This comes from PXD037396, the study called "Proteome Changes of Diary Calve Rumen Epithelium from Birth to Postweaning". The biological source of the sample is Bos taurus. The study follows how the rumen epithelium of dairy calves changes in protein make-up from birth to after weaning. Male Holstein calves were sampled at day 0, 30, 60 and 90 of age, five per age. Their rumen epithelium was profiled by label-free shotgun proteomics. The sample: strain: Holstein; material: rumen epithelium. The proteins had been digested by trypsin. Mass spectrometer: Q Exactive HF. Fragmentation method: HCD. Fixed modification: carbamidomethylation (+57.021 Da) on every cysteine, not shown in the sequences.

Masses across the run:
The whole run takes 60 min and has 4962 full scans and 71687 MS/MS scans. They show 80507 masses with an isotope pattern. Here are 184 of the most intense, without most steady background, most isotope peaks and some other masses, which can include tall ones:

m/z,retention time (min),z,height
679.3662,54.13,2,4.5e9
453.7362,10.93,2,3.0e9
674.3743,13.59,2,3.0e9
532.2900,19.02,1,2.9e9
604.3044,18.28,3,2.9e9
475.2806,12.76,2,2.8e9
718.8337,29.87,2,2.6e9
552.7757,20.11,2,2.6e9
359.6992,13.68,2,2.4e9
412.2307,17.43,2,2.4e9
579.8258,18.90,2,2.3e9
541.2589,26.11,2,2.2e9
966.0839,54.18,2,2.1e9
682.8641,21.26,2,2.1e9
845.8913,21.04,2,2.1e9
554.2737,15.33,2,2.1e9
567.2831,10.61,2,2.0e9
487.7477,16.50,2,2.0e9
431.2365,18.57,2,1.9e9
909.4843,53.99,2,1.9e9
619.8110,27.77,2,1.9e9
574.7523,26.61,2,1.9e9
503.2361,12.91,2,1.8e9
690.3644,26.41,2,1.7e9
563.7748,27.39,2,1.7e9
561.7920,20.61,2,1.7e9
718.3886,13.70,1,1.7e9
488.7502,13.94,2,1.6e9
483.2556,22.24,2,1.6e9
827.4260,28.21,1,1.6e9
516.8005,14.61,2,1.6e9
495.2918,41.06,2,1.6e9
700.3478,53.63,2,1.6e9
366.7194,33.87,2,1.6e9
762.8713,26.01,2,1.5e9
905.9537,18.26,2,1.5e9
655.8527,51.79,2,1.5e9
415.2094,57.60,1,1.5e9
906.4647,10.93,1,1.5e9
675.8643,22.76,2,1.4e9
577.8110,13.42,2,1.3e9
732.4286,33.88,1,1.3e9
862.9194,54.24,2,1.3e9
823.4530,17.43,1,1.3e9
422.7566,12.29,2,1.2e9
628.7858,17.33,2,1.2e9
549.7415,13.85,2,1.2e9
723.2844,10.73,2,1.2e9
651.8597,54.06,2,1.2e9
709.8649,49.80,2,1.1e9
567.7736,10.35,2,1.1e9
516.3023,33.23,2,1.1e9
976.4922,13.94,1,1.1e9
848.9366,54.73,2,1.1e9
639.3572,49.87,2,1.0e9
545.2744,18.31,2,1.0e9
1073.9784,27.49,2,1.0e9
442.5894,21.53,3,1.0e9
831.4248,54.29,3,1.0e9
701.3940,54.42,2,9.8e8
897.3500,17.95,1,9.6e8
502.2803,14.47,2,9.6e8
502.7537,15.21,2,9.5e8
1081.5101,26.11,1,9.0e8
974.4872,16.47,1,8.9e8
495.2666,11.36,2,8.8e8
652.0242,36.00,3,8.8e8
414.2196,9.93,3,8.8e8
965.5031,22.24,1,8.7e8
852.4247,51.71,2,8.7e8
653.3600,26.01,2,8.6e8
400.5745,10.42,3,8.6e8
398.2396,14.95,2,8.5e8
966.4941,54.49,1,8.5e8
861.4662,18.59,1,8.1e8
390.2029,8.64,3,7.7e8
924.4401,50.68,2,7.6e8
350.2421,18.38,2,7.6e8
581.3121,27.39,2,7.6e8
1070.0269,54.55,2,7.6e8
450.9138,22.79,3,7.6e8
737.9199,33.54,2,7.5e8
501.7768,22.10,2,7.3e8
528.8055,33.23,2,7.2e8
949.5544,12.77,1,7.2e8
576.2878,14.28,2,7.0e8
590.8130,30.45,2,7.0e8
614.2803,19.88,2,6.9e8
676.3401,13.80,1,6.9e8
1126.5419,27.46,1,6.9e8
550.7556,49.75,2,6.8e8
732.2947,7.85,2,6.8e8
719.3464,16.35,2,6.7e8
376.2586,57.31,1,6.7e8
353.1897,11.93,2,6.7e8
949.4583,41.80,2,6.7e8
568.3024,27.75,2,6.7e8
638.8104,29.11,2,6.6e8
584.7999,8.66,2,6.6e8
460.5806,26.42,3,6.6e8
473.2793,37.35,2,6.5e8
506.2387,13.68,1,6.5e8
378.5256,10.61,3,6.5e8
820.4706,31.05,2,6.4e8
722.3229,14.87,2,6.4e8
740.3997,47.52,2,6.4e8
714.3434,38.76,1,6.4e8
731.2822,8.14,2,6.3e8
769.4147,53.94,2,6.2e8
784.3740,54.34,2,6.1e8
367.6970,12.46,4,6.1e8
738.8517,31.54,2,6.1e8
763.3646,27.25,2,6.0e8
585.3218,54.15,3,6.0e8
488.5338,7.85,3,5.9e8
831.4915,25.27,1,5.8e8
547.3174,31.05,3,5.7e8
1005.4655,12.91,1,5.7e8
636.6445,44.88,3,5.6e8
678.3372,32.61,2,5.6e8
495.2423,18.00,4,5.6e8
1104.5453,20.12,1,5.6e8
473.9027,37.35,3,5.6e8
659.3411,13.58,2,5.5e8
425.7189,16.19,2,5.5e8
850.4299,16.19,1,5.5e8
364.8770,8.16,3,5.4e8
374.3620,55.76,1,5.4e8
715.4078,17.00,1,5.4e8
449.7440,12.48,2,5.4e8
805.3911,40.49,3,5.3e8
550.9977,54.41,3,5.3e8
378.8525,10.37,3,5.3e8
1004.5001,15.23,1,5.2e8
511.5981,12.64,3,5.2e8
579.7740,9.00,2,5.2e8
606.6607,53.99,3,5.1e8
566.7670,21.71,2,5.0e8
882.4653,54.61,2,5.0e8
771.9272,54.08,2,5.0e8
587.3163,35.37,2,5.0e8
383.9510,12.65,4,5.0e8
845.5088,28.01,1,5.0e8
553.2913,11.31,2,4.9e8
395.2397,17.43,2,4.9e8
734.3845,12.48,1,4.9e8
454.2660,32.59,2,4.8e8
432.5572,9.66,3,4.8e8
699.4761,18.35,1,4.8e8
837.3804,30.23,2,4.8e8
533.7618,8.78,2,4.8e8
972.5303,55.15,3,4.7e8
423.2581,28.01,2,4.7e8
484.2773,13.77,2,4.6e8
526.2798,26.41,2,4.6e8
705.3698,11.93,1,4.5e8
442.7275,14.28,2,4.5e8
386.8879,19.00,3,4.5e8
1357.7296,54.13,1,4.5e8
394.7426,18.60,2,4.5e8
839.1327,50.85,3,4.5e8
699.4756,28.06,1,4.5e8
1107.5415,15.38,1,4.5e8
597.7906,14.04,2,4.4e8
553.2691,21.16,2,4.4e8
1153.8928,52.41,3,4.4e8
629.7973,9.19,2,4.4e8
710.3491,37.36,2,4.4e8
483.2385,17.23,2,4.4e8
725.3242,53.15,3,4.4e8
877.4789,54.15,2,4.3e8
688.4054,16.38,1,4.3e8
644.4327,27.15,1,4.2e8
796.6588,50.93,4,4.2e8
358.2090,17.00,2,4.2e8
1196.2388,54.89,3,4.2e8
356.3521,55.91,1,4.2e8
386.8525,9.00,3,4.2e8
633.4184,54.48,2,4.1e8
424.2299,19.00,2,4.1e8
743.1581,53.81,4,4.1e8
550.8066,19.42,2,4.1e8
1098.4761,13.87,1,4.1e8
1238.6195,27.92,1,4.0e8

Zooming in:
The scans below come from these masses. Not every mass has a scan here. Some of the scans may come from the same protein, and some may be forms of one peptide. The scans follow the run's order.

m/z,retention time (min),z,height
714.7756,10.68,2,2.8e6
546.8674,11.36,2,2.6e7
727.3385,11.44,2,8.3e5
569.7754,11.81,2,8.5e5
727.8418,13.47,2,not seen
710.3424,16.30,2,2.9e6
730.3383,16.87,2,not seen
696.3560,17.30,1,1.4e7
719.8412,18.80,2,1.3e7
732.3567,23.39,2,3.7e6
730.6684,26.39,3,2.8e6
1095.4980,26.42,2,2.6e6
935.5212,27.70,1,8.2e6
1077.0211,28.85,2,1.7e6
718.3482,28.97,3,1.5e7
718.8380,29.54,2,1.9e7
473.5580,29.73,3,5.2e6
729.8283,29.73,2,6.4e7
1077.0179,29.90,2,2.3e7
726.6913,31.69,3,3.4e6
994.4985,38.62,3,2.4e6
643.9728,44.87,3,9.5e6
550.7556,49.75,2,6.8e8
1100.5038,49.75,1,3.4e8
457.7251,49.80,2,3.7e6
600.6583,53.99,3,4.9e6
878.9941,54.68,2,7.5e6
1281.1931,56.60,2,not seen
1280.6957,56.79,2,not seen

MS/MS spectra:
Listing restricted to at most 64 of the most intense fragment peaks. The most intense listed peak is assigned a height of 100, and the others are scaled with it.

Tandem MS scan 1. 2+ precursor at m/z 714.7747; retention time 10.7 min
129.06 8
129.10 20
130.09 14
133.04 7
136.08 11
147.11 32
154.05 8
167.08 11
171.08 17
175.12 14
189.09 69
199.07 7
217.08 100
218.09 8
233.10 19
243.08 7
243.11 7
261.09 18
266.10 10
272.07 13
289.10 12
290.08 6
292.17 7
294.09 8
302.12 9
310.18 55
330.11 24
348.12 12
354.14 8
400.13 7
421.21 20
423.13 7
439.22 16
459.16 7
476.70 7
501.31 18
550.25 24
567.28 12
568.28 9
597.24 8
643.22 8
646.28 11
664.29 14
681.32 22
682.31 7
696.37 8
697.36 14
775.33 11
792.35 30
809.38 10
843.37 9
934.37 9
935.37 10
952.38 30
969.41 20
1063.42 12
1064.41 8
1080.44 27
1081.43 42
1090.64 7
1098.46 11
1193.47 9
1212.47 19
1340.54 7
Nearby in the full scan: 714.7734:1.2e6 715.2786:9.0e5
Identified fragments: none
Best candidate: unassigned

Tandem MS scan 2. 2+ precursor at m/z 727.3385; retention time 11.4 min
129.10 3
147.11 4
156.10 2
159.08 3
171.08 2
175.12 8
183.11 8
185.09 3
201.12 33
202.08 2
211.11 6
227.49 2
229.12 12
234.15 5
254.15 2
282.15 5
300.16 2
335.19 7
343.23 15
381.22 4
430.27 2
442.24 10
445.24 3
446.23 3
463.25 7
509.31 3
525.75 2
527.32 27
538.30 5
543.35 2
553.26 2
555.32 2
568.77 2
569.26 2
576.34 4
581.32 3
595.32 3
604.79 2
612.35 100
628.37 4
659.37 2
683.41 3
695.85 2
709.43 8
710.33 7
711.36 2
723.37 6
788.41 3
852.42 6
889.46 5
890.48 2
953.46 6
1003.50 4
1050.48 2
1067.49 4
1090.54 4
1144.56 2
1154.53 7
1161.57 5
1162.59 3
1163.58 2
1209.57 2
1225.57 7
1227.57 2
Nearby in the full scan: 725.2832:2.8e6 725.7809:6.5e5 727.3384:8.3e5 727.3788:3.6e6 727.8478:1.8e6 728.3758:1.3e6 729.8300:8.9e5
Identified fragments:
mz,ion
129.10,y_1-H2O
147.11,y_1
201.12,a_2
211.11,b_2-H2O
229.12,b_2
234.15,y_2
282.15,b_3-H2O
300.16,b_3
335.19,y_3
445.24,y_4-H2O
446.23,y_4-NH3
463.25,y_4
568.77,y_10-H2O 2+
569.26,y_10-NH3 2+
576.34,y_5
659.37,y_6-CH4SO
723.37,y_6
788.41,y_7-CH4SO
852.42,y_7
889.46,y_8-CH4SO
953.46,y_8
1003.50,y_9-CH4SO
1050.48,y_9-NH3
1090.54,y_10-CH4SO
1154.53,y_10
1161.57,y_11-CH4SO
1225.57,y_11
Best candidate: EVASNTEM(+15.99)IQTSK (high, 90%)
Source protein: KRT15 protein (KRT15, Q17QL7)

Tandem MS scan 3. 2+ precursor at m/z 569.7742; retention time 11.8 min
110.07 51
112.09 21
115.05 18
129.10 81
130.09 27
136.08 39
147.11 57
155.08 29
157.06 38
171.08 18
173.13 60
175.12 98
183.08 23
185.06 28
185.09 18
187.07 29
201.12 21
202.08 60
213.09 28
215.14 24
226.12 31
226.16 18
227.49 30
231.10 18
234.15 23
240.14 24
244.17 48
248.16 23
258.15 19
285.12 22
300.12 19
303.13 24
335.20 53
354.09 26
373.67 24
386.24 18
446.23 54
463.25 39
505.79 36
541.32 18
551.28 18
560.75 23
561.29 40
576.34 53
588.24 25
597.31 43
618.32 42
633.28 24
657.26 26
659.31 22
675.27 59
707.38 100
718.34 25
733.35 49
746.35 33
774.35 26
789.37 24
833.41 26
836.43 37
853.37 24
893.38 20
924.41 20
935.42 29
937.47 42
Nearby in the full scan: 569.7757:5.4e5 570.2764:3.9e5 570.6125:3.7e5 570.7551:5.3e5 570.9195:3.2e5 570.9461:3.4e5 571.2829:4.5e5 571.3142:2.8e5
Against scan 2, the neutral mass is about 315.13 Da lighter. Shared peaks include that scan's y_1, y_2, y_3, y_4 and y_5.
Identified fragments:
mz,ion
129.10,y_1-H2O
130.09,y_1-NH3
147.11,y_1
185.06,b_2-NH3
202.08,b_2
234.15,y_2
285.12,b_3-H2O
303.13,b_3
335.20,y_3
446.23,y_4-NH3
463.25,y_4
576.34,y_5
707.38,y_6
836.43,y_7
937.47,y_8
Best candidate: SNTEMIQTSK (very high, 99%)
Source protein: KRT15 protein (KRT15, Q17QL7)

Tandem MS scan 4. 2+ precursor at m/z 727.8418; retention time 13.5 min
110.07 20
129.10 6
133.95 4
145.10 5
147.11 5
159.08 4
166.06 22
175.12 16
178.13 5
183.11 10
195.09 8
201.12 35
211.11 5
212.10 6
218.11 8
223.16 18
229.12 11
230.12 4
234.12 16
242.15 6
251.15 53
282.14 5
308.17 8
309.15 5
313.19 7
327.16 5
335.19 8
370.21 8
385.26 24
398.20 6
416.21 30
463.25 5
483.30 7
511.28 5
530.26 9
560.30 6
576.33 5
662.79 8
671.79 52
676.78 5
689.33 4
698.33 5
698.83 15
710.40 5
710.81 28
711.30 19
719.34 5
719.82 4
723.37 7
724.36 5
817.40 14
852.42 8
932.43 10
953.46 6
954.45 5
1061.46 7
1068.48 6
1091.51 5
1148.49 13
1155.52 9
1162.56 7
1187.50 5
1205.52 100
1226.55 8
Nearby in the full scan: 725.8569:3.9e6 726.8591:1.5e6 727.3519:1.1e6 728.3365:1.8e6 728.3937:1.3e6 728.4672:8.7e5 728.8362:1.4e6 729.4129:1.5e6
Compared with scan 2, the neutral mass is about 1.01 Da heavier. Shared peaks include scan 2's b_2, y_1, y_3, y_4, y_5, y_6, y_7 and y_8. Shifted by that mass: scan 2's y_10 to 1155.52.
Identified fragments:
mz,ion
129.10,y_1-H2O
147.11,y_1
201.12,a_2
211.11,b_2-H2O
229.12,b_2
282.14,b_3-H2O
335.19,y_3
463.25,y_4
576.33,y_5
719.34,precursor-NH3 2+
723.37,y_6
852.42,y_7
953.46,y_8
1068.48,y_9
1155.52,y_10
1162.56,y_11-CH4SO
1226.55,y_11
Best candidate: EVASN(+0.98)TEM(+15.99)IQTSK (very high, 98%)
Source protein: KRT15 protein (KRT15, Q17QL7)

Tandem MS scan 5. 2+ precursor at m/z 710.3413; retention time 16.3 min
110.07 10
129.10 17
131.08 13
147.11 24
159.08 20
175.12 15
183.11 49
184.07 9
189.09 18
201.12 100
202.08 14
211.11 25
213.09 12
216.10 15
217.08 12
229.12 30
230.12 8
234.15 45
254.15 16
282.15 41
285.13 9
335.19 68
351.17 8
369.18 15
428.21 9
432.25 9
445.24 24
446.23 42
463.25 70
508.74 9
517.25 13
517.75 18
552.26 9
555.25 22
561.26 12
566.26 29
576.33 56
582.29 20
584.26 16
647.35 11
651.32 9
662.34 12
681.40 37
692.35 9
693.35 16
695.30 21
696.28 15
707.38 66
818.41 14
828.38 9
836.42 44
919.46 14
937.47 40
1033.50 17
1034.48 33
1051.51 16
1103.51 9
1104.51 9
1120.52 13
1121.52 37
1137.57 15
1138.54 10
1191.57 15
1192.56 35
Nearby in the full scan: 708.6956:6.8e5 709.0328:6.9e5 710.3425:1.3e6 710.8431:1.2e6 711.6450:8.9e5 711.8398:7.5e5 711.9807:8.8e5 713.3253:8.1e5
Compared with scan 2, the neutral mass is about 33.99 Da lighter. Shared peaks include that scan's b_2, y_1, y_2, y_3, y_4 and y_5. Moved by the same mass: that scan's y_10 to 1120.52, y_11 to 1191.57.
Identified fragments:
mz,ion
129.10,y_1-H2O
147.11,y_1
184.07,internal S(-18.01)N
189.09,internal TS
201.12,a_2
211.11,b_2-H2O
216.10,internal NT
229.12,b_2
234.15,y_2
282.15,b_3-H2O
335.19,y_3
351.17,b_4-H2O
445.24,y_4-H2O
446.23,y_4-NH3
463.25,y_4
517.25,y_9-H2O 2+
517.75,y_9-NH3 2+
552.26,y_10-NH3 2+
566.26,b_6-H2O
576.33,y_5
584.26,b_6
695.30,b_7-H2O
696.28,b_7-NH3
707.38,y_6
818.41,y_7-H2O
836.42,y_7
919.46,y_8-H2O
937.47,y_8
1033.50,y_9-H2O
1034.48,y_9-NH3
1051.51,y_9
1103.51,y_10-NH3
1120.52,y_10
1191.57,y_11
Best candidate: EVAS(-18.01)NTEMIQTSK (high, 85%); alternatively none of these (very low, 15%)
Source protein: KRT15 protein (KRT15, Q17QL7)

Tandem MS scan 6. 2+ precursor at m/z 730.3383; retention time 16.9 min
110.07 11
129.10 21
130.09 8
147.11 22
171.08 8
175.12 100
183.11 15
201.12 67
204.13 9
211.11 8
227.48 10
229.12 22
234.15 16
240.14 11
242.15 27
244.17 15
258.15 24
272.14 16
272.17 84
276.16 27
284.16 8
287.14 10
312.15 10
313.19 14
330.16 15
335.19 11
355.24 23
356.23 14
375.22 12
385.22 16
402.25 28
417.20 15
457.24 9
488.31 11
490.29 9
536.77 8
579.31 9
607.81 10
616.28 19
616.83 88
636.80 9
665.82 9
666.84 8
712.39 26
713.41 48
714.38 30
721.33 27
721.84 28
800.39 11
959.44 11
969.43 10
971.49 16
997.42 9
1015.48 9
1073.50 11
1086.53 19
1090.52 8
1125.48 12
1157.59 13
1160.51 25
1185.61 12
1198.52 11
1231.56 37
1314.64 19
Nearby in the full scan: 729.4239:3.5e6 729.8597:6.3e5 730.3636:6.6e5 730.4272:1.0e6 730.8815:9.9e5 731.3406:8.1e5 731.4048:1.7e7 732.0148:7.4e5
Relative to scan 2, the neutral mass is about 6.00 Da heavier. Recurring here: scan 2's b_2, y_1, y_2 and y_3. Shifted by that mass: that scan's y_8 to 959.44, y_10 to 1160.51, y_11 to 1231.56.
Identified fragments:
mz,ion
129.10,y_1-H2O
130.09,y_1-NH3
147.11,y_1
201.12,a_2
211.11,b_2-H2O
229.12,b_2
234.15,y_2
240.14,internal VAS-H2O
258.15,internal VAS
335.19,y_3
616.28,y_11 2+
665.82,y_12 2+
721.33,precursor-H2O 2+
959.44,y_8
969.43,a_9
997.42,b_9
1073.50,y_9
1125.48,b_10
1160.51,y_10
1231.56,y_11
Best candidate: EVASNTEMIQTSK, carrying a sodium ion in place of a proton (+21.982 Da) at an undetermined site (high, 90%)
Source protein: KRT15 protein (KRT15, Q17QL7)

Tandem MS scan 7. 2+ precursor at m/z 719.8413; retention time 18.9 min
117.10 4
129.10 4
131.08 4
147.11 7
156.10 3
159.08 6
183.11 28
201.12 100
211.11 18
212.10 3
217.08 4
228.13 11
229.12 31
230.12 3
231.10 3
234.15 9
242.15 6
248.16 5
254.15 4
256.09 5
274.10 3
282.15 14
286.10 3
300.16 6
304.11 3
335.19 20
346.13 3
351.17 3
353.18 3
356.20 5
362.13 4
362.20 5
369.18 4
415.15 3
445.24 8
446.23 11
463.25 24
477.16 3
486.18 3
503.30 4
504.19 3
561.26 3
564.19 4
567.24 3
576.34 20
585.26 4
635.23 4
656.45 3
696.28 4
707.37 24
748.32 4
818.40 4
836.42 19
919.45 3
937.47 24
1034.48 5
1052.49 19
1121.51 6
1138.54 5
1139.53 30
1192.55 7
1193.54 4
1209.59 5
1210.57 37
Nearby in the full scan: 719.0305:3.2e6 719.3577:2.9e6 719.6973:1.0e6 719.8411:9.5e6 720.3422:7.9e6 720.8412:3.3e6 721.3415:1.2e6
Compared with scan 4, the neutral mass is about 16.00 Da lighter. The peaks in common include that scan's b_2, y_1, y_3, y_4 and y_5. Moved by the same mass: scan 4's y_6 to 707.37, y_7 to 836.42, y_8 to 937.47, y_9 to 1052.49, y_10 to 1139.53.
Identified fragments:
mz,ion
129.10,y_1-H2O
131.08,internal AS-CO
147.11,y_1
159.08,internal AS
201.12,a_2
211.11,b_2-H2O
217.08,internal N(+0.98)T
229.12,b_2
231.10,internal TE
234.15,y_2
242.15,internal IQ
256.09,internal ASN(+0.98)-H2O
274.10,internal ASN(+0.98)
282.15,b_3-H2O
286.10,internal SN(+0.98)T-H2O
300.16,b_3
304.11,internal SN(+0.98)T
335.19,y_3
346.13,internal N(+0.98)TE
369.18,b_4-H2O
445.24,y_4-H2O
446.23,y_4-NH3
463.25,y_4
561.26,y_10-H2O 2+
576.34,y_5
585.26,b_6-H2O
707.37,y_6
836.42,y_7
919.45,y_8-H2O
937.47,y_8
1034.48,y_9-H2O
1052.49,y_9
1121.51,y_10-H2O
1139.53,y_10
1192.55,y_11-H2O
1193.54,y_11-NH3
1210.57,y_11
Best candidate: EVASN(+0.98)TEMIQTSK (very high, 99%)
Source protein: KRT15 protein (KRT15, Q17QL7)

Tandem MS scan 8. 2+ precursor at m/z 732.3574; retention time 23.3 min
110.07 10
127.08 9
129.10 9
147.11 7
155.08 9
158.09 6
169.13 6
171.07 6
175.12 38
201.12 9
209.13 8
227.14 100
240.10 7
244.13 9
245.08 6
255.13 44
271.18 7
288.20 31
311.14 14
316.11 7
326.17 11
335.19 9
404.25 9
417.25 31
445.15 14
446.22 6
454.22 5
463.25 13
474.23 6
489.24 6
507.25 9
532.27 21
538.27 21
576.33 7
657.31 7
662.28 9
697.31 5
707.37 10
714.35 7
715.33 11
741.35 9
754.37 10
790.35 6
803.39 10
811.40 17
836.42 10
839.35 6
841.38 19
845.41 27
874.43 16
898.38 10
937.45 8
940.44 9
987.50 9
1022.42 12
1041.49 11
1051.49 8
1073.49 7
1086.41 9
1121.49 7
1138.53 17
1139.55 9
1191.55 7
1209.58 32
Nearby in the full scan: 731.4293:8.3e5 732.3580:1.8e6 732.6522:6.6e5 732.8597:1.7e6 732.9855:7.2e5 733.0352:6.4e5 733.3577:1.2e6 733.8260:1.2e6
Against scan 2, the neutral mass is about 10.04 Da heavier. Recurring here: scan 2's y_1, y_3, y_4 and y_5.
Identified fragments:
mz,ion
129.10,y_1-H2O
147.11,y_1
227.14,a_2
255.13,b_2
326.17,b_3
335.19,y_3
446.22,y_4-NH3
463.25,y_4
576.33,y_5
707.37,y_6
836.42,y_7
1051.49,y_9
1121.49,y_10-NH3
1138.53,y_10
1191.55,y_11-H2O
1209.58,y_11
Best candidate: (+26.02)-EVASNTEMIQTSK (high, 85%); alternatively none of these (very low, 15%)
Source protein: KRT15 protein (KRT15, Q17QL7)

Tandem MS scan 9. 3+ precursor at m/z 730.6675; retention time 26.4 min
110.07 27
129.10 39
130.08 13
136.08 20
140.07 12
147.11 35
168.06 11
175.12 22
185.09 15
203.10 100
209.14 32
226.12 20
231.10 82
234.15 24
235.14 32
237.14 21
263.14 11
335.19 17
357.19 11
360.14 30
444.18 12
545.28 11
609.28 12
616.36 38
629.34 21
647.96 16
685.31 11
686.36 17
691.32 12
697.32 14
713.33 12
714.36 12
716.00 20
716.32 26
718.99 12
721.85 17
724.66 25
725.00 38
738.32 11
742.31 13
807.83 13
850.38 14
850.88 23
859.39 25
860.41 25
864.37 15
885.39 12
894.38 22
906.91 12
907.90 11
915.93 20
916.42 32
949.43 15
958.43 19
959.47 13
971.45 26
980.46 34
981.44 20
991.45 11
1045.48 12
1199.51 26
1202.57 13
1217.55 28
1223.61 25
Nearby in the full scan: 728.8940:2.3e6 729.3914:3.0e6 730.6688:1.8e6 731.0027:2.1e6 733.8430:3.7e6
Relative to scan 3, this peptide measures about 1051.45 Da heavier. Recurring here: scan 3's y_1, y_2 and y_3.
Identified fragments:
mz,ion
129.10,y_1-H2O
130.08,y_1-NH3
147.11,y_1
203.10,a_2
231.10,b_2
234.15,y_2
335.19,y_3
360.14,b_3
724.66,precursor-H2O 3+
725.00,precursor-NH3 3+
738.32,y_13 2+
742.31,b_13 2+
807.83,b_14 2+
850.38,y_15-H2O 2+
850.88,y_15-NH3 2+
859.39,y_15 2+
864.37,b_15 2+
906.91,y_16-H2O 2+
915.93,y_16 2+
971.45,y_17-H2O 2+
980.46,y_17 2+
Best candidate: TEELNKEVASNTEMIQTSK, carrying a calcium ion in place of two protons (+37.947 Da) at an undetermined site (high, 90%)
Source protein: KRT15 protein (KRT15, Q17QL7)

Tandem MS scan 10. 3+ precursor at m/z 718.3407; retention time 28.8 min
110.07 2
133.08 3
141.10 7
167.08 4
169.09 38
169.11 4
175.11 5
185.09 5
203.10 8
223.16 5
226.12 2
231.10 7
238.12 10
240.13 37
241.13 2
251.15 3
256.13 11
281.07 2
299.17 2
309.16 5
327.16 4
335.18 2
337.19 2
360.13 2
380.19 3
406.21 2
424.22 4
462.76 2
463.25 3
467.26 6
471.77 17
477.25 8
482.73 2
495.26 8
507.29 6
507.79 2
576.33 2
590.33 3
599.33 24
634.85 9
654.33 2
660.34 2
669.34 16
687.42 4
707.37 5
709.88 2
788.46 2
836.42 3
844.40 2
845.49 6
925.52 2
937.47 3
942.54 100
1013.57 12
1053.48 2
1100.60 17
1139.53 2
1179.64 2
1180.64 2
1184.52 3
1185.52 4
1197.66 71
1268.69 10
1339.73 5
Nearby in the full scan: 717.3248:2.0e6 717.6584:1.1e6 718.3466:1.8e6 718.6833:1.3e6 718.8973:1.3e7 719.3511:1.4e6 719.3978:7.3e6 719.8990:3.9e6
Relative to scan 7, this peptide measures about 714.33 Da heavier. Shared peaks include scan 7's y_4, y_5, y_6, y_7, y_8 and y_10.
Identified fragments:
mz,ion
203.10,a_2
231.10,b_2
463.25,y_4
576.33,y_5
707.37,y_6
836.42,y_7
844.40,b_7
937.47,y_8
1139.53,y_10
Best candidate: TEELNKEVASN(+0.98)TEMIQTSK (moderate, 80%); alternatively none of these (very low, 20%)
Source protein: KRT15 protein (KRT15, Q17QL7), if the peptide is right

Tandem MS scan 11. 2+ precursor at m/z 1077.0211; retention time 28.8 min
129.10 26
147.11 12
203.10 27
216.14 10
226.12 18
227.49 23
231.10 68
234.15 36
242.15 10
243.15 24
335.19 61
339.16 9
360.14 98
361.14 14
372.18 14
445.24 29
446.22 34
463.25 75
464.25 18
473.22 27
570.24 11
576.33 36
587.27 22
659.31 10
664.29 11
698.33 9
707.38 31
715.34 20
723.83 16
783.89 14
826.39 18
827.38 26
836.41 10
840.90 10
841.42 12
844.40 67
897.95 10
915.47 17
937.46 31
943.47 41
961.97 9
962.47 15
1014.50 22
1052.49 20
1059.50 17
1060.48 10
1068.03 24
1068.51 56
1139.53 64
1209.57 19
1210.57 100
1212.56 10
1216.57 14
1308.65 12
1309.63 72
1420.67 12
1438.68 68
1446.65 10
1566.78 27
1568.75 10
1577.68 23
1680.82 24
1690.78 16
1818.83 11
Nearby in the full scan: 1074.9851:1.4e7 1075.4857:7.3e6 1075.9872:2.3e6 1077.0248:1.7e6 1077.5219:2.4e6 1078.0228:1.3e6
Against scan 7, this peptide measures about 714.36 Da heavier. The peaks in common include that scan's y_4, y_5, y_6, y_7, y_8, y_9, y_10 and y_11. Moved by the same mass: scan 7's b_2 to 943.47 (b_8 here), b_3 to 1014.50 (b_9 here).
Identified fragments:
mz,ion
129.10,y_1-H2O
147.11,y_1
203.10,a_2
216.14,y_2-H2O
231.10,b_2
234.15,y_2
242.15,internal IQ
243.15,internal NK
335.19,y_3
360.14,b_3
445.24,y_4-H2O
446.22,y_4-NH3
463.25,y_4
473.22,b_4
570.24,b_5-NH3
576.33,y_5
587.27,b_5
659.31,b_12 2+
698.33,b_6-NH3
707.38,y_6
723.83,b_13 2+
783.89,y_14 2+
826.39,b_7-H2O
827.38,b_7-NH3
836.41,y_7
840.90,y_15 2+
844.40,b_7
937.46,y_8
943.47,b_8
961.97,y_17 2+
962.47,y_17 2+ M+1
1014.50,b_9
1052.49,y_9
1068.03,precursor-H2O 2+
1068.51,precursor-NH3 2+
1139.53,y_10
1210.57,y_11
1216.57,b_11
1309.63,y_12
1420.67,y_13-H2O
1438.68,y_13
1446.65,b_13
1566.78,y_14
1577.68,b_14
1680.82,y_15
1690.78,b_15
1818.83,b_16
Best candidate: TEELNKEVASN(+0.98)TEMIQTSK (very high, 99%)
Source protein: KRT15 protein (KRT15, Q17QL7)

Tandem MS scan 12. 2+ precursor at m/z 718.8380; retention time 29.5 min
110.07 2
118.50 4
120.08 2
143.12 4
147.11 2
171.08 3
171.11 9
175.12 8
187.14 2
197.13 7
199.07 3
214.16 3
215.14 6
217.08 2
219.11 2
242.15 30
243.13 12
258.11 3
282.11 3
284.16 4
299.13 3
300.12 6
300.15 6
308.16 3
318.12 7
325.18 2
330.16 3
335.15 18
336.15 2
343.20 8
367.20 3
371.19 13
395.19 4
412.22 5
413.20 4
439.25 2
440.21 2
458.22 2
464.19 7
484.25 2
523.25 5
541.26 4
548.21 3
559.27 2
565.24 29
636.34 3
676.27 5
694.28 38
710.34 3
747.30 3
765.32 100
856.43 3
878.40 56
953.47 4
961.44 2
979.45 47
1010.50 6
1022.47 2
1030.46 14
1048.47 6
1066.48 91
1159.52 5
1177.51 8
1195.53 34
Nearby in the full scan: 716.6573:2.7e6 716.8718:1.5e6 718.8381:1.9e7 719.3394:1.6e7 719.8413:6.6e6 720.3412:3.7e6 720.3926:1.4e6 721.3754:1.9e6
Identified fragments:
mz,ion
143.12,internal GL-CO
171.11,internal GL
175.12,y_1
187.14,internal TL-CO
197.13,internal TL-H2O
199.07,internal ES-H2O
214.16,a_3
215.14,internal TL
217.08,internal ES
242.15,b_3
243.13,internal LE
300.15,internal GLE
318.12,y_2-NH3
335.15,y_2
343.20,a_4
371.19,b_4
440.21,b_5-H2O
458.22,b_5
464.19,y_3
541.26,b_6-H2O
548.21,y_4-NH3
559.27,b_6
565.24,y_4
676.27,y_5-H2O
694.28,y_5
765.32,y_6
878.40,y_7
961.44,y_8-H2O
979.45,y_8
1048.47,y_9-H2O
1066.48,y_9
1177.51,y_10-H2O
1195.53,y_10
Best candidate: AGLESTLAETECR (very high, 99%)
Source protein: KRT15 protein (KRT15, Q17QL7)

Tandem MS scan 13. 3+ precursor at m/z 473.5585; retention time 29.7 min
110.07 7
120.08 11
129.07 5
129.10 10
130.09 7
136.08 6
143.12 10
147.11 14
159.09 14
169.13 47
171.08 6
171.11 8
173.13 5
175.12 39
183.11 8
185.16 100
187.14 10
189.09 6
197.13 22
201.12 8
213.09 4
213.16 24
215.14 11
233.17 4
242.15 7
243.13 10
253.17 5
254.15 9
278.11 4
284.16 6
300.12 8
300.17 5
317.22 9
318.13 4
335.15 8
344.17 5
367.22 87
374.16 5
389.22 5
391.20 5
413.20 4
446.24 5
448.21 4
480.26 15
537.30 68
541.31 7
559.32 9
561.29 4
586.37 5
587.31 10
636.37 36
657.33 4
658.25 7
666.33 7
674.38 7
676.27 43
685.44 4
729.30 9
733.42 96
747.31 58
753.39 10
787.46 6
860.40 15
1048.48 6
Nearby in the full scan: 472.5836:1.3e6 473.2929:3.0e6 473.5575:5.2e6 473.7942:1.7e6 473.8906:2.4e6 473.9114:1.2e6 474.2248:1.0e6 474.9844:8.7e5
Identified fragments:
mz,ion
129.07,b_2
175.12,y_1
242.15,b_3
300.12,internal EST-H2O
318.13,internal EST
335.15,y_2
374.16,y_6 2+
676.27,y_5
729.30,y_6-H2O
747.31,y_6
860.40,y_7
1048.48,y_9
Best candidate: AGLESTLAET(-18.01)ECR (very low, 35%); alternatively AGLESTLAE(-18.01)TECR (very low, 25%); alternatively AGLESTLAETE(-18.01)CR (very low, 25%)
Localization is not certain.
Source protein: KRT15 protein (KRT15, Q17QL7)

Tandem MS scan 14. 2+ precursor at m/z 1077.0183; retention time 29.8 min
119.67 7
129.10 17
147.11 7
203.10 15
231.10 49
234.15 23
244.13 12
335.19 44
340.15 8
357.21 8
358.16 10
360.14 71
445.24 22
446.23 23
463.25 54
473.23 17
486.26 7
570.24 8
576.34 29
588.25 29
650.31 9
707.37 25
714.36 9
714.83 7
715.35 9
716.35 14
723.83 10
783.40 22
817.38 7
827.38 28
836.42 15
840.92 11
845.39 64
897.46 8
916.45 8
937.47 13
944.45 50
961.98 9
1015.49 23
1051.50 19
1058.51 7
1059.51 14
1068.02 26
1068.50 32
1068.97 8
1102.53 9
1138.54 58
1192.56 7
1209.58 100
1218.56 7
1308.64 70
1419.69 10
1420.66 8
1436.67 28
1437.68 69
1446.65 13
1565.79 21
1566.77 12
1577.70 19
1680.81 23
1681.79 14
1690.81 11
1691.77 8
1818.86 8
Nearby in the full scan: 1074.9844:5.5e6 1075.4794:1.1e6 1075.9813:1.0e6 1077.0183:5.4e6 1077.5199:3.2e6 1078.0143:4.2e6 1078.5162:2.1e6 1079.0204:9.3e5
Same precursor as scan 11. A modification may sit on another residue here, which would move the fragments between the two sites. The peaks in common include scan 11's y_4, y_5, y_6, y_7, y_8, y_15, y_15 2+ and y_17 2+.
Identified fragments:
mz,ion
129.10,y_1-H2O
147.11,y_1
203.10,a_2
231.10,b_2
234.15,y_2
244.13,internal N(+0.98)K
335.19,y_3
358.16,internal ELN(+0.98)
360.14,b_3
445.24,y_4-H2O
446.23,y_4-NH3
463.25,y_4
473.23,b_4
486.26,internal ELN(+0.98)K
570.24,b_5-H2O
576.34,y_5
588.25,b_5
650.31,b_12-H2O 2+
707.37,y_6
714.83,b_13-H2O 2+
716.35,b_6
723.83,b_13 2+
783.40,y_14 2+
827.38,b_7-H2O
836.42,y_7
840.92,y_15 2+
845.39,b_7
897.46,y_16 2+
937.47,y_8
944.45,b_8
961.98,y_17 2+
1015.49,b_9
1051.50,y_9
1068.02,precursor-H2O 2+
1068.50,precursor-NH3 2+
1102.53,b_10
1138.54,y_10
1192.56,y_11-NH3
1209.58,y_11
1308.64,y_12
1419.69,y_13-H2O
1420.66,y_13-NH3
1437.68,y_13
1446.65,b_13
1565.79,y_14
1577.70,b_14
1680.81,y_15
1818.86,b_16
Best candidate: TEELN(+0.98)KEVASNTEMIQTSK (very high, 99%)
Source protein: KRT15 protein (KRT15, Q17QL7)

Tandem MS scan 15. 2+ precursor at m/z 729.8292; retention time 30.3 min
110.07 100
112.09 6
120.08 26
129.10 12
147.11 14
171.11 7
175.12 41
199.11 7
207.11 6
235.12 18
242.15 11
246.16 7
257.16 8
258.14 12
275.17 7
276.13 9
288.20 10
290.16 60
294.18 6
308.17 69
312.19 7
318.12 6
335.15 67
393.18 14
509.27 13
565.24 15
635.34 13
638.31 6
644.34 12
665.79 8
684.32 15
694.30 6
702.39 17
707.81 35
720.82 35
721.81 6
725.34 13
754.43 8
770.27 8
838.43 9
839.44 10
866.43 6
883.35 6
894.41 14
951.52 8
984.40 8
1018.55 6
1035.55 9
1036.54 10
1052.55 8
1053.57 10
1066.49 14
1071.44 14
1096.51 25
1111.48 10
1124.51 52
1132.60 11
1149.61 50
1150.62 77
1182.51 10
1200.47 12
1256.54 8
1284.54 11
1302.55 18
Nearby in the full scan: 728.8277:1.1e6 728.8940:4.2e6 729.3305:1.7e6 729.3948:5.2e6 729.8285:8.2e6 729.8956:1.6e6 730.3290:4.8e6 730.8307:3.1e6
Compared with scan 12, the neutral mass is about 21.98 Da heavier. Shared peaks include that scan's b_3, y_1, y_2, y_4 and y_9. Shifted by that mass: scan 12's b_4 to 393.18.
Identified fragments:
mz,ion
112.09,immonium R-NH3
175.12,y_1
242.15,b_3
318.12,y_2-NH3
335.15,y_2
393.18,b_4
565.24,y_4
665.79,y_11 2+
694.30,y_12 2+
720.82,precursor-H2O 2+
894.41,b_9
1066.49,y_9
1096.51,a_11
1124.51,b_11
1200.47,y_10-NH3
1256.54,a_12
1284.54,b_12
Best candidate: AGLESTLAETECR with a sodium ion in place of a proton (+21.982 Da) (unlocalised) (high, 90%)
Source protein: KRT15 protein (KRT15, Q17QL7)

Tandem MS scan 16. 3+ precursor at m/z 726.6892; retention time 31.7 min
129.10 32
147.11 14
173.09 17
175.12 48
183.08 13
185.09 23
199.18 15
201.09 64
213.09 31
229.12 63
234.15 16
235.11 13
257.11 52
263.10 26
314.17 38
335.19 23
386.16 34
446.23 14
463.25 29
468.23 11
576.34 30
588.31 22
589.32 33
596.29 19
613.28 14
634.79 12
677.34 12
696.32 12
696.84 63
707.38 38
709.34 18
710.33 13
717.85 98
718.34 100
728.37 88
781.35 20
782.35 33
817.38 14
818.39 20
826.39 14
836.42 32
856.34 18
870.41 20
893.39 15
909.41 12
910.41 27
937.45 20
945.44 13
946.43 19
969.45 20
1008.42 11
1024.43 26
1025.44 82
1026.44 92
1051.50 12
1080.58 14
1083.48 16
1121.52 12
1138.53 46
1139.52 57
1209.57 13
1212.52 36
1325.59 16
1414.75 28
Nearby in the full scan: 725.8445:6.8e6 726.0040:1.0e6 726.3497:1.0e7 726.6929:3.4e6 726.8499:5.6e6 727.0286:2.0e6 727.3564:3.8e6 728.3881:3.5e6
Relative to scan 8, the neutral mass is about 714.35 Da heavier. Shared peaks include scan 8's y_3, y_4, y_5, y_6, y_7, y_9, y_10 and y_11.
Identified fragments:
mz,ion
129.10,y_1-H2O
147.11,y_1
229.12,a_2
234.15,y_2
257.11,b_2
335.19,y_3
386.16,b_3
446.23,y_4-NH3
463.25,y_4
576.34,y_5
596.29,y_11-H2O 2+
613.28,b_5
707.38,y_6
710.33,y_13-H2O 2+
836.42,y_7
870.41,b_7
937.45,y_8
1051.50,y_9
1121.52,y_10-NH3
1138.53,y_10
1139.52,y_10 M+1
1209.57,y_11
Best candidate: (+26.02)-TEELNKEVASNTEMIQTSK (high, 85%); alternatively none of these (very low, 15%)
Source protein: KRT15 protein (KRT15, Q17QL7)

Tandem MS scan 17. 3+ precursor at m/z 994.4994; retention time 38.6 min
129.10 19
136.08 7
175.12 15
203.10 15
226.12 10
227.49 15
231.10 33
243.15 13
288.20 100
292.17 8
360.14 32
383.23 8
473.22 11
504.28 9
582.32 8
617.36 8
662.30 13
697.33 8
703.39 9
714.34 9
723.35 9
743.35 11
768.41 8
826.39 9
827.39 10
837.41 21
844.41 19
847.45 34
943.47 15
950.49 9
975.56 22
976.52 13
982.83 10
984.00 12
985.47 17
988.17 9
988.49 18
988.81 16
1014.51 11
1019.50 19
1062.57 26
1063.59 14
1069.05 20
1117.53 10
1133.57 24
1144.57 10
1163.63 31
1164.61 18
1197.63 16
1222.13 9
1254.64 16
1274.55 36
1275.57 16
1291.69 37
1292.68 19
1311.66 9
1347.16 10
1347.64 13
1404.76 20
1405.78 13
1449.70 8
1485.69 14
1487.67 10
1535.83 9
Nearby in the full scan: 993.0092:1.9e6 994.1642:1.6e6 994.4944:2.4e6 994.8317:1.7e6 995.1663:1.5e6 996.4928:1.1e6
Identified fragments:
mz,ion
175.12,y_1
203.10,a_2
231.10,b_2
243.15,internal NK
288.20,y_2
360.14,b_3
473.22,b_4
504.28,y_4
582.32,y_10 2+
617.36,y_5
714.34,b_13-H2O 2+
723.35,b_13 2+
768.41,y_13 2+
826.39,b_7-H2O
827.39,b_7-NH3
844.41,b_7
847.45,y_7
943.47,b_8
975.56,y_8
984.00,y_17 2+
988.17,precursor-H2O 3+
988.49,precursor-NH3 3+
1014.51,b_9
1019.50,y_18 2+
1062.57,y_9
1069.05,y_19 2+
1133.57,y_20 2+
1163.63,y_10
1197.63,y_21 2+
1254.64,y_22 2+
1291.69,y_11
1347.16,b_24 2+
1404.76,y_12
1535.83,y_13
Best candidate: TEELNKEVASNTEMIQTSKTEITDLR picked at isotope +1 (very high, 99%)
Source protein: KRT15 protein (KRT15, Q17QL7)

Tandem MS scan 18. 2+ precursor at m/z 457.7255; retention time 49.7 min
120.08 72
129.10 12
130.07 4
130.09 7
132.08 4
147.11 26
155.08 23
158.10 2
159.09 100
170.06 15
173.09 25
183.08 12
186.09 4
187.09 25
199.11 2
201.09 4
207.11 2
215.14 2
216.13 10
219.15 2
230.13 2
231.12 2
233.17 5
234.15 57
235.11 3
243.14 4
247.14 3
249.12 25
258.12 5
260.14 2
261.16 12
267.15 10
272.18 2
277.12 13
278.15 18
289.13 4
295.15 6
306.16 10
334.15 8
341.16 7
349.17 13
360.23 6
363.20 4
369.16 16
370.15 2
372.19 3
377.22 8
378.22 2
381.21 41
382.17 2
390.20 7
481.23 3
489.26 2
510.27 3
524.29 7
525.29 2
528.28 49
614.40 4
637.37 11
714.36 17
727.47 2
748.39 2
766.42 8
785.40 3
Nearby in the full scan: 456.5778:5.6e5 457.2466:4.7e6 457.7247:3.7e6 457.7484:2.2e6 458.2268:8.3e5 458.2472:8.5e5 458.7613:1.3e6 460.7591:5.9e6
Identified fragments:
mz,ion
120.08,immonium F
129.10,y_1-H2O
130.09,y_1-NH3
147.11,y_1
159.09,immonium W
173.09,a_2
183.08,b_2-H2O
201.09,b_2
207.11,internal FS-CO
216.13,y_2-H2O
230.13,internal AW-CO
234.15,y_2
235.11,internal FS
258.12,internal AW
267.15,internal FF-CO
295.15,internal FF
306.16,internal WF-CO
334.15,internal WF
349.17,y_5-NH3 2+
363.20,y_3-H2O
369.16,b_3-H2O
381.21,y_3
481.23,internal WFF
510.27,y_4-H2O
528.28,y_4
714.36,y_5
785.40,y_6
Best candidate: EAWFFSK (very high, 99%)
Source protein: KRT15 protein (KRT15, Q17QL7)

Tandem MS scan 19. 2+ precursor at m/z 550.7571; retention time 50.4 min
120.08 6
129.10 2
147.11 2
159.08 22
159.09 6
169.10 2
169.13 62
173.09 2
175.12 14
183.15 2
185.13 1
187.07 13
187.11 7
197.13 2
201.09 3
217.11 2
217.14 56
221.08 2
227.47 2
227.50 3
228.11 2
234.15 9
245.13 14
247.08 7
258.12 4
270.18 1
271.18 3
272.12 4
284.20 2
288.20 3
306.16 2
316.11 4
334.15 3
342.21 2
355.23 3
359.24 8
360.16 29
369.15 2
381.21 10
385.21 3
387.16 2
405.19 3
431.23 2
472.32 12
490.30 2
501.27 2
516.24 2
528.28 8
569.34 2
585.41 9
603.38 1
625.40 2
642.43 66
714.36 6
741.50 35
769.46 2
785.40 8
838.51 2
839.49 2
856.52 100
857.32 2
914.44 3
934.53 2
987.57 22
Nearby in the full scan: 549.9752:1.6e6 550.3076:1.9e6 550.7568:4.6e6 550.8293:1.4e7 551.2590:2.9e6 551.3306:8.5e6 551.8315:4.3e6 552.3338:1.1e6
Relative to scan 18, this peptide measures about 186.06 Da heavier. The peaks in common include that scan's y_1, y_2, y_3, y_4, y_5 and y_6. Moved by the same mass: scan 18's b_2 to 387.16 (b_4 here).
Identified fragments:
mz,ion
120.08,immonium F
129.10,y_1-H2O
147.11,y_1
159.08,a_2
159.09,immonium W
187.07,b_2
234.15,y_2
316.11,b_3
381.21,y_3
387.16,b_4
528.28,y_4
714.36,y_5
785.40,y_6
914.44,y_7
Best candidate: DAEAWFFSK (very high, 99%)
Source protein: KRT15 protein (KRT15, Q17QL7)

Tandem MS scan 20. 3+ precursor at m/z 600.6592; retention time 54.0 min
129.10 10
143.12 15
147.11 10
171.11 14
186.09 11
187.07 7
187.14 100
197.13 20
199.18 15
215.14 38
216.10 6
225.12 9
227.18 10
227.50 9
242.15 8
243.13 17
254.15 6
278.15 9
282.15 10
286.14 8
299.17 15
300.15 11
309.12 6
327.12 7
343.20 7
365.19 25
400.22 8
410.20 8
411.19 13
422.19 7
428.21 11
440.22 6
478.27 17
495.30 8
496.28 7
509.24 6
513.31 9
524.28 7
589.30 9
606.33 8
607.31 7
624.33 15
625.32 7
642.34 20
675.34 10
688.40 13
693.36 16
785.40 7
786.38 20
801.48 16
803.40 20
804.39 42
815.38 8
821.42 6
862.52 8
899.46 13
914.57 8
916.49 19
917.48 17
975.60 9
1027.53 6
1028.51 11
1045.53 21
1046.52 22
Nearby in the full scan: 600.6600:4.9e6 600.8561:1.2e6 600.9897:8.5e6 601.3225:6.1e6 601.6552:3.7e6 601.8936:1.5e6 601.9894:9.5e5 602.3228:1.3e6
Identified fragments: none
Best candidate: none found

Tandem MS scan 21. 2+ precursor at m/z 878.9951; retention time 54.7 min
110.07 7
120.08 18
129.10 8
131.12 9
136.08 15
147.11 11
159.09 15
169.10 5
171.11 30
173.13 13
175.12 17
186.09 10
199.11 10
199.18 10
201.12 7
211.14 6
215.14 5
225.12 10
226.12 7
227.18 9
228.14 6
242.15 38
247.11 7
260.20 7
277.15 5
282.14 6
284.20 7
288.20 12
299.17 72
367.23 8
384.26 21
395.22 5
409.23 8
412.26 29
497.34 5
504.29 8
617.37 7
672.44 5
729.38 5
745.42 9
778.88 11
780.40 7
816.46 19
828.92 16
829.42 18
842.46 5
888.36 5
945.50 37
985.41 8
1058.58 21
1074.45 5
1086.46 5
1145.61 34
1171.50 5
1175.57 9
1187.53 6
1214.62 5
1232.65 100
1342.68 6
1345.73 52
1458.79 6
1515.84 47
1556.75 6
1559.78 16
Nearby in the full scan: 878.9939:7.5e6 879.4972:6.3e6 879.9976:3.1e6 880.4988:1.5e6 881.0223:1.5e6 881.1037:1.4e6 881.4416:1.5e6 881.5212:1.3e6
Identified fragments:
mz,ion
171.11,internal GL
173.13,internal IS-CO
175.12,y_1
186.09,internal QG
199.18,internal LI-CO
201.12,internal IS
225.12,b_2-NH3
227.18,internal LI
242.15,b_2
282.14,b_3-NH3
284.20,internal GLI
288.20,y_2
299.17,b_3
384.26,a_4
412.26,b_4
617.37,y_5
745.42,y_6
816.46,y_7
945.50,y_8
1058.58,y_9
1145.61,y_10
1232.65,y_11
1345.73,y_12
1515.84,y_14
Best candidate: LQGLISSIEAQLSELR (low, 50%); alternatively IQGLISSIEAQLSELR (low, 50%)
Mass alone cannot separate the I and L versions.
Source protein: KRT15 protein (KRT15, Q17QL7)

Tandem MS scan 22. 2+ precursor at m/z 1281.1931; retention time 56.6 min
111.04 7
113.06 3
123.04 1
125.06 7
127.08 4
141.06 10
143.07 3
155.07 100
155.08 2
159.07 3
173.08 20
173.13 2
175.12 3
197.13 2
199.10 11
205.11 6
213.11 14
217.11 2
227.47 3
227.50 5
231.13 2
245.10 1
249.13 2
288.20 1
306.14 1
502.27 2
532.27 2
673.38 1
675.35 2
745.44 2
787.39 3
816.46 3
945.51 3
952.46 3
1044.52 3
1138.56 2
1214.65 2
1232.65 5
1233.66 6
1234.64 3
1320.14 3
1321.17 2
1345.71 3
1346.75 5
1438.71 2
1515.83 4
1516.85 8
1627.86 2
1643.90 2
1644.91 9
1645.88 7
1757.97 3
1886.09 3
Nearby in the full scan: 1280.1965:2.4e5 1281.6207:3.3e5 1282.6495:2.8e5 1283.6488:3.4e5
Identified fragments:
mz,ion
175.12,y_1
288.20,y_2
306.14,b_3
673.38,y_12 2+
675.35,b_6
816.46,y_7
945.51,y_8
1214.65,b_11
1232.65,y_11
1345.71,y_12
1515.83,y_14
1516.85,y_14 M+1
1643.90,y_15
1644.91,y_15 M+1
Best candidate: YAAQLQQIQGLISSIEAQLSELR picked at isotope +2 (moderate, 80%); alternatively YAAQLQQIQ(+0.98)GLISSIEAQLSELR picked at isotope +1 (very low, 5%); alternatively none of these (very low, 15%)
Either deamidation, or the instrument picked a heavier isotope.
Source protein: KRT15 protein (KRT15, Q17QL7)

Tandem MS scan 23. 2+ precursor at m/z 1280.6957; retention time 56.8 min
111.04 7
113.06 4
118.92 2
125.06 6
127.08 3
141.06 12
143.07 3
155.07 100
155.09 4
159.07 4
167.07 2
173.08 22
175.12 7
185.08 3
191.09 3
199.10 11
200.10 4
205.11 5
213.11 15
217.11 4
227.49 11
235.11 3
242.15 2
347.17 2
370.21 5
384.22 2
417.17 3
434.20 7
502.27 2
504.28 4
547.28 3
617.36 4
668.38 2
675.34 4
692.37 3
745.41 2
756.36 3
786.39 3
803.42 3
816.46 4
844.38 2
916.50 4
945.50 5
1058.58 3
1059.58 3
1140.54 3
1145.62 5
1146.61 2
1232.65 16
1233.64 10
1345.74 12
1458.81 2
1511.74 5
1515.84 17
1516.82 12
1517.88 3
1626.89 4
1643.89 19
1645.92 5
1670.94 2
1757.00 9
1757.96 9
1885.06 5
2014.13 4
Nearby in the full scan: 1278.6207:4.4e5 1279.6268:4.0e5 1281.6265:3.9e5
Identified fragments:
mz,ion
175.12,y_1
235.11,b_2
370.21,internal QLQ
384.22,internal AAQL
417.17,b_4-NH3
434.20,b_4
504.28,y_4
547.28,b_5
617.36,y_5
675.34,b_6
745.41,y_6
786.39,b_7-NH3
803.42,b_7
816.46,y_7
916.50,b_8
945.50,y_8
1058.58,y_9
1145.62,y_10
1232.65,y_11
1345.74,y_12
1458.81,y_13
1515.84,y_14
1626.89,y_15-NH3
1643.89,y_15
1757.00,y_16
1885.06,y_17
Best candidate: YAAQLQQIQGLISSIEAQLSELR picked at isotope +1 (very high, 99%)
Source protein: KRT15 protein (KRT15, Q17QL7)

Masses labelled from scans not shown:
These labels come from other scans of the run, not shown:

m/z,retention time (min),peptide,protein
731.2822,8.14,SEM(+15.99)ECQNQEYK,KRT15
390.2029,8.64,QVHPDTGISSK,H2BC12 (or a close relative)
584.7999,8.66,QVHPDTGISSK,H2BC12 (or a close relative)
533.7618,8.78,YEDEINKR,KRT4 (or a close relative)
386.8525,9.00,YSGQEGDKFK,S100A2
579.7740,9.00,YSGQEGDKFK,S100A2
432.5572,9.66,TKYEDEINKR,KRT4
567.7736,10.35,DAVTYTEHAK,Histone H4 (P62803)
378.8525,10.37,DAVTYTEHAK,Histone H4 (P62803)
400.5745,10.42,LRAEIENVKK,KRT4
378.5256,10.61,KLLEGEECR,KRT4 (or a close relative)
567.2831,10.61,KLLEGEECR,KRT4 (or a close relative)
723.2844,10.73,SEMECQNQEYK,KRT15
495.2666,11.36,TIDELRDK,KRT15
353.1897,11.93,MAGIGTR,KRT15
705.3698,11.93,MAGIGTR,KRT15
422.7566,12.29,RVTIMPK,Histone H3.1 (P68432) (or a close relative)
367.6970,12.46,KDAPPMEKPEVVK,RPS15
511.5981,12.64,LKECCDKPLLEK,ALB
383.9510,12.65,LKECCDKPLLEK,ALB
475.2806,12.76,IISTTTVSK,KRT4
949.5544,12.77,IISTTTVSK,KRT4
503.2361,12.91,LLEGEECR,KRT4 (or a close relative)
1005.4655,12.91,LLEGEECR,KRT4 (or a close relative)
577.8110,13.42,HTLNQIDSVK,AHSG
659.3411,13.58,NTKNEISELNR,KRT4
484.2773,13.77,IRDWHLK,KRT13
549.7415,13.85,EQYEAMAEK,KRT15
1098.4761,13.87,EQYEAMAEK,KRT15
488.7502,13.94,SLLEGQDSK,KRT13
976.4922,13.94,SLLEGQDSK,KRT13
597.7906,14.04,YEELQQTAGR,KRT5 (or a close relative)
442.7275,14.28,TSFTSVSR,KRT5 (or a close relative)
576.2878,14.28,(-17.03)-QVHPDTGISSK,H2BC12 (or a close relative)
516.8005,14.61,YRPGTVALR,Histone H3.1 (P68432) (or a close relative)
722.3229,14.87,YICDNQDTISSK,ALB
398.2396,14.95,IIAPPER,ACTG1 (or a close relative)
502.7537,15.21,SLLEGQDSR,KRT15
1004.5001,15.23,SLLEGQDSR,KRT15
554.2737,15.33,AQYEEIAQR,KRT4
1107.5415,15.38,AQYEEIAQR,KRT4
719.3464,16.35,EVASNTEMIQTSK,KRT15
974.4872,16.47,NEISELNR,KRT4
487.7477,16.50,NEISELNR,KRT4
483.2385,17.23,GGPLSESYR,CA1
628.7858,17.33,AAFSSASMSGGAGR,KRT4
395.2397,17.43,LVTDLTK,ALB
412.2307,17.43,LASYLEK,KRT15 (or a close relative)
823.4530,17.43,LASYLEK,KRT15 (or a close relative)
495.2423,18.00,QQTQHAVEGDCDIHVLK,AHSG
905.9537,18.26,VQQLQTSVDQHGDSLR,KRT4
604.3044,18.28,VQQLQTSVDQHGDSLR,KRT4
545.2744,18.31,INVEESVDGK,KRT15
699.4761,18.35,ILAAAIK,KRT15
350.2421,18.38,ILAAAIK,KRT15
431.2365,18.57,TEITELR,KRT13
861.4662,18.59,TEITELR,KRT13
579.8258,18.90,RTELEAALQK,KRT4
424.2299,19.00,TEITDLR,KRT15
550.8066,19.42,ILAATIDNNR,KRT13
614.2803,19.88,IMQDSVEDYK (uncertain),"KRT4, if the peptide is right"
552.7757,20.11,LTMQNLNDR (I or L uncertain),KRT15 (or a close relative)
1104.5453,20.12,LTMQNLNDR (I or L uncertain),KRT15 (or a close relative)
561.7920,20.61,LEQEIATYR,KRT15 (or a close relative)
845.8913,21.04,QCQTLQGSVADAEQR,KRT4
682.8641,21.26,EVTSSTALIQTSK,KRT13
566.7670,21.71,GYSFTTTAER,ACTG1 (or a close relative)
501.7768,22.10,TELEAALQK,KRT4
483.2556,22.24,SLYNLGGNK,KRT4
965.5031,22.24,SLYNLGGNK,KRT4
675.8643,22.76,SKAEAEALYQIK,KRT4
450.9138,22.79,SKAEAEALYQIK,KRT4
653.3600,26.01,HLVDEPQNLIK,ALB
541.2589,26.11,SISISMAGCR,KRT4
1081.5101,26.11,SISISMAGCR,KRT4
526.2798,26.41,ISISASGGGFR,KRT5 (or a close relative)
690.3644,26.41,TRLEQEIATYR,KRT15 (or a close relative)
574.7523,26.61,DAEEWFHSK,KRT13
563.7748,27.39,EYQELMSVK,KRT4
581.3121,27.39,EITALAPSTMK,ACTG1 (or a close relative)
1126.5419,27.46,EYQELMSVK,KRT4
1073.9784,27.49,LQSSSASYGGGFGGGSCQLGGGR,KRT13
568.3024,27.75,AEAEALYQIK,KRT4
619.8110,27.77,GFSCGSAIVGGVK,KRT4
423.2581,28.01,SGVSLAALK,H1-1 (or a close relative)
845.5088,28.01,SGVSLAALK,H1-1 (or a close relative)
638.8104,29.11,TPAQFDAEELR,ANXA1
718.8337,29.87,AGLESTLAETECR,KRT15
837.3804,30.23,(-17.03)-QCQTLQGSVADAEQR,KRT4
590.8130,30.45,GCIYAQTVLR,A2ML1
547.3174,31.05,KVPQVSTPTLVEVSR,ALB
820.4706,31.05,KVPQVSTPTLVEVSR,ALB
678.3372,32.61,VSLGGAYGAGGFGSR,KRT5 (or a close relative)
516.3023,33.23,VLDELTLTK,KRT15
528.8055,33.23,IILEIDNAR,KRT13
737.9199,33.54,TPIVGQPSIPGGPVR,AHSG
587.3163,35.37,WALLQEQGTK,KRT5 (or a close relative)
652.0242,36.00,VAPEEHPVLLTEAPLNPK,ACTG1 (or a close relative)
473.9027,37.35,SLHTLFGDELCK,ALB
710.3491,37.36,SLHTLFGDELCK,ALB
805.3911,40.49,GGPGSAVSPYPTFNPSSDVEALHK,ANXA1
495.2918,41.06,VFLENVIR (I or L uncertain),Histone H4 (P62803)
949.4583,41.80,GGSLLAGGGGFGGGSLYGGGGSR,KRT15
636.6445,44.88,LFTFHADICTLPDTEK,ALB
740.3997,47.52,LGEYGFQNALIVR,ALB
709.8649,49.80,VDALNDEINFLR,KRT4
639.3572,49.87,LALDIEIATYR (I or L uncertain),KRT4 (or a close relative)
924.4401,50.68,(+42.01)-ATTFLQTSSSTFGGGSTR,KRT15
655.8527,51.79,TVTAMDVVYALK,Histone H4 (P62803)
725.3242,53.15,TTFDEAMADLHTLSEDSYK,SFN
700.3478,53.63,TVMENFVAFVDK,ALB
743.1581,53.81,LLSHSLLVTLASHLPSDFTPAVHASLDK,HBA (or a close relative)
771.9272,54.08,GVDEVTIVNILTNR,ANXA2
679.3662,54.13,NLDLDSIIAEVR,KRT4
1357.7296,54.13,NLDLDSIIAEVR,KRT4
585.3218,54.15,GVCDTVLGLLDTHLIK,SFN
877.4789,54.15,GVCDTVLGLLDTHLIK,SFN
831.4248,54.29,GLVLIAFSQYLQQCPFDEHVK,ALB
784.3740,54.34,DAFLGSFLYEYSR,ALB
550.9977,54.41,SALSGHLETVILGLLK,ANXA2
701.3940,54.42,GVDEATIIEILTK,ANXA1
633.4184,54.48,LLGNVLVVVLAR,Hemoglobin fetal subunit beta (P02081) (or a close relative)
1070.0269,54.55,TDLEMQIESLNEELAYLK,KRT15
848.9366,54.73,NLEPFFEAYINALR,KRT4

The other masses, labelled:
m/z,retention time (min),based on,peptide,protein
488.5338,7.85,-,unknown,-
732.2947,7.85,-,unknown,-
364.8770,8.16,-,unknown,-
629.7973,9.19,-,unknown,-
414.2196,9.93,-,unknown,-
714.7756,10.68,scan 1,unknown,-
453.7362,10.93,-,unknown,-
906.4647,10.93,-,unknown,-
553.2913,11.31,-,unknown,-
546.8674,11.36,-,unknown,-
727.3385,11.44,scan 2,EVASNTEM(+15.99)IQTSK,KRT15
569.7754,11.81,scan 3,SNTEMIQTSK,KRT15
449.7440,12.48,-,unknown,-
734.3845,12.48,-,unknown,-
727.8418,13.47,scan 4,EVASN(+0.98)TEM(+15.99)IQTSK,KRT15
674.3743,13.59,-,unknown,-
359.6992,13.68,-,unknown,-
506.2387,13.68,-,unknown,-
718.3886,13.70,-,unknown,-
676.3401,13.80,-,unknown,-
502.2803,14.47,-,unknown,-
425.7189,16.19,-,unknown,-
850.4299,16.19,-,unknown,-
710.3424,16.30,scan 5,EVAS(-18.01)NTEMIQTSK,KRT15
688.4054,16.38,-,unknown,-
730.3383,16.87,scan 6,"EVASNTEMIQTSK plus a sodium ion in place of a proton (+21.982 Da), site not determined",KRT15
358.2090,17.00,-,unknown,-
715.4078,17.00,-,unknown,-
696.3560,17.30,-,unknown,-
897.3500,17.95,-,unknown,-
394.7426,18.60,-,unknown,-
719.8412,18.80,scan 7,EVASN(+0.98)TEMIQTSK,KRT15
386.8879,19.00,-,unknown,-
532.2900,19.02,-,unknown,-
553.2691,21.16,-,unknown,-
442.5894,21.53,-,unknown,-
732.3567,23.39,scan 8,(+26.02)-EVASNTEMIQTSK,KRT15
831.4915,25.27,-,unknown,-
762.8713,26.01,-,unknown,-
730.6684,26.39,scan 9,TEELNKEVASNTEMIQTSK with a calcium ion in place of two protons (+37.947 Da); the site is not settled,KRT15
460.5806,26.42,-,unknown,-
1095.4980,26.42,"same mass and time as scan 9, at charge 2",TEELNKEVASNTEMIQTSK with a calcium ion in place of two protons (+37.947 Da); the site is not settled,KRT15
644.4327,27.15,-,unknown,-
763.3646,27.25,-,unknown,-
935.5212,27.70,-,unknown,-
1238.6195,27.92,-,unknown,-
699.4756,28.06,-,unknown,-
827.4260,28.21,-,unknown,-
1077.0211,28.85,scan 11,TEELNKEVASN(+0.98)TEMIQTSK,KRT15
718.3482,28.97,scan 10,TEELNKEVASN(+0.98)TEMIQTSK (uncertain),"KRT15, if the peptide is right"
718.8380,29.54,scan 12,AGLESTLAETECR,KRT15
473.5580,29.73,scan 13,AGLESTLAET(-18.01)ECR (site uncertain),KRT15
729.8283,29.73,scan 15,"AGLESTLAETECR and a sodium ion in place of a proton (+21.982 Da), position not fixed by the fragments",KRT15
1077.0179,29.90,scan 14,TEELN(+0.98)KEVASNTEMIQTSK,KRT15
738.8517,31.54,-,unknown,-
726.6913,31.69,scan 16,(+26.02)-TEELNKEVASNTEMIQTSK,KRT15
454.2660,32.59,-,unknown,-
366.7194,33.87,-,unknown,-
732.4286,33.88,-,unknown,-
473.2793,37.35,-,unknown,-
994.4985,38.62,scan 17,TEELNKEVASNTEMIQTSKTEITDLR picked at isotope +1,KRT15
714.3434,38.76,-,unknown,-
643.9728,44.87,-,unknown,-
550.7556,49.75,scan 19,DAEAWFFSK,KRT15
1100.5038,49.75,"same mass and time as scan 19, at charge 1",DAEAWFFSK,KRT15
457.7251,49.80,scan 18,EAWFFSK,KRT15
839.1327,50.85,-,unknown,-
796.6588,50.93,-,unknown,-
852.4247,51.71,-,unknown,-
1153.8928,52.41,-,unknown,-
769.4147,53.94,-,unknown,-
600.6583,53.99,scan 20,unknown,-
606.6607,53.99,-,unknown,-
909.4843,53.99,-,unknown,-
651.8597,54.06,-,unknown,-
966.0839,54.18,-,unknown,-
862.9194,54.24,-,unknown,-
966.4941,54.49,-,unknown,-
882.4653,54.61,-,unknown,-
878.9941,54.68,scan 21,LQGLISSIEAQLSELR (I or L uncertain),KRT15
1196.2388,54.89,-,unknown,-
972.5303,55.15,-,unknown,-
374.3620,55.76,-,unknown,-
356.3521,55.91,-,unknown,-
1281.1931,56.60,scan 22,YAAQLQQIQGLISSIEAQLSELR picked at isotope +2 (uncertain),KRT15
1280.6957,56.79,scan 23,YAAQLQQIQGLISSIEAQLSELR picked at isotope +1,KRT15
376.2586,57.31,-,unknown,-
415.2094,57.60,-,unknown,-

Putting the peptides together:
- Scans 2, 3, 4, 5, 6, 7, 8, 9, 11, 12, 13, 14, 15, 16, 17, 18, 19, 21, 22 and 23: 9 peptides of KRT15 protein (KRT15, Q17QL7). These scans cover residues 290-324 and 342-377 of its 453 residues. Scan 10 may belong here too.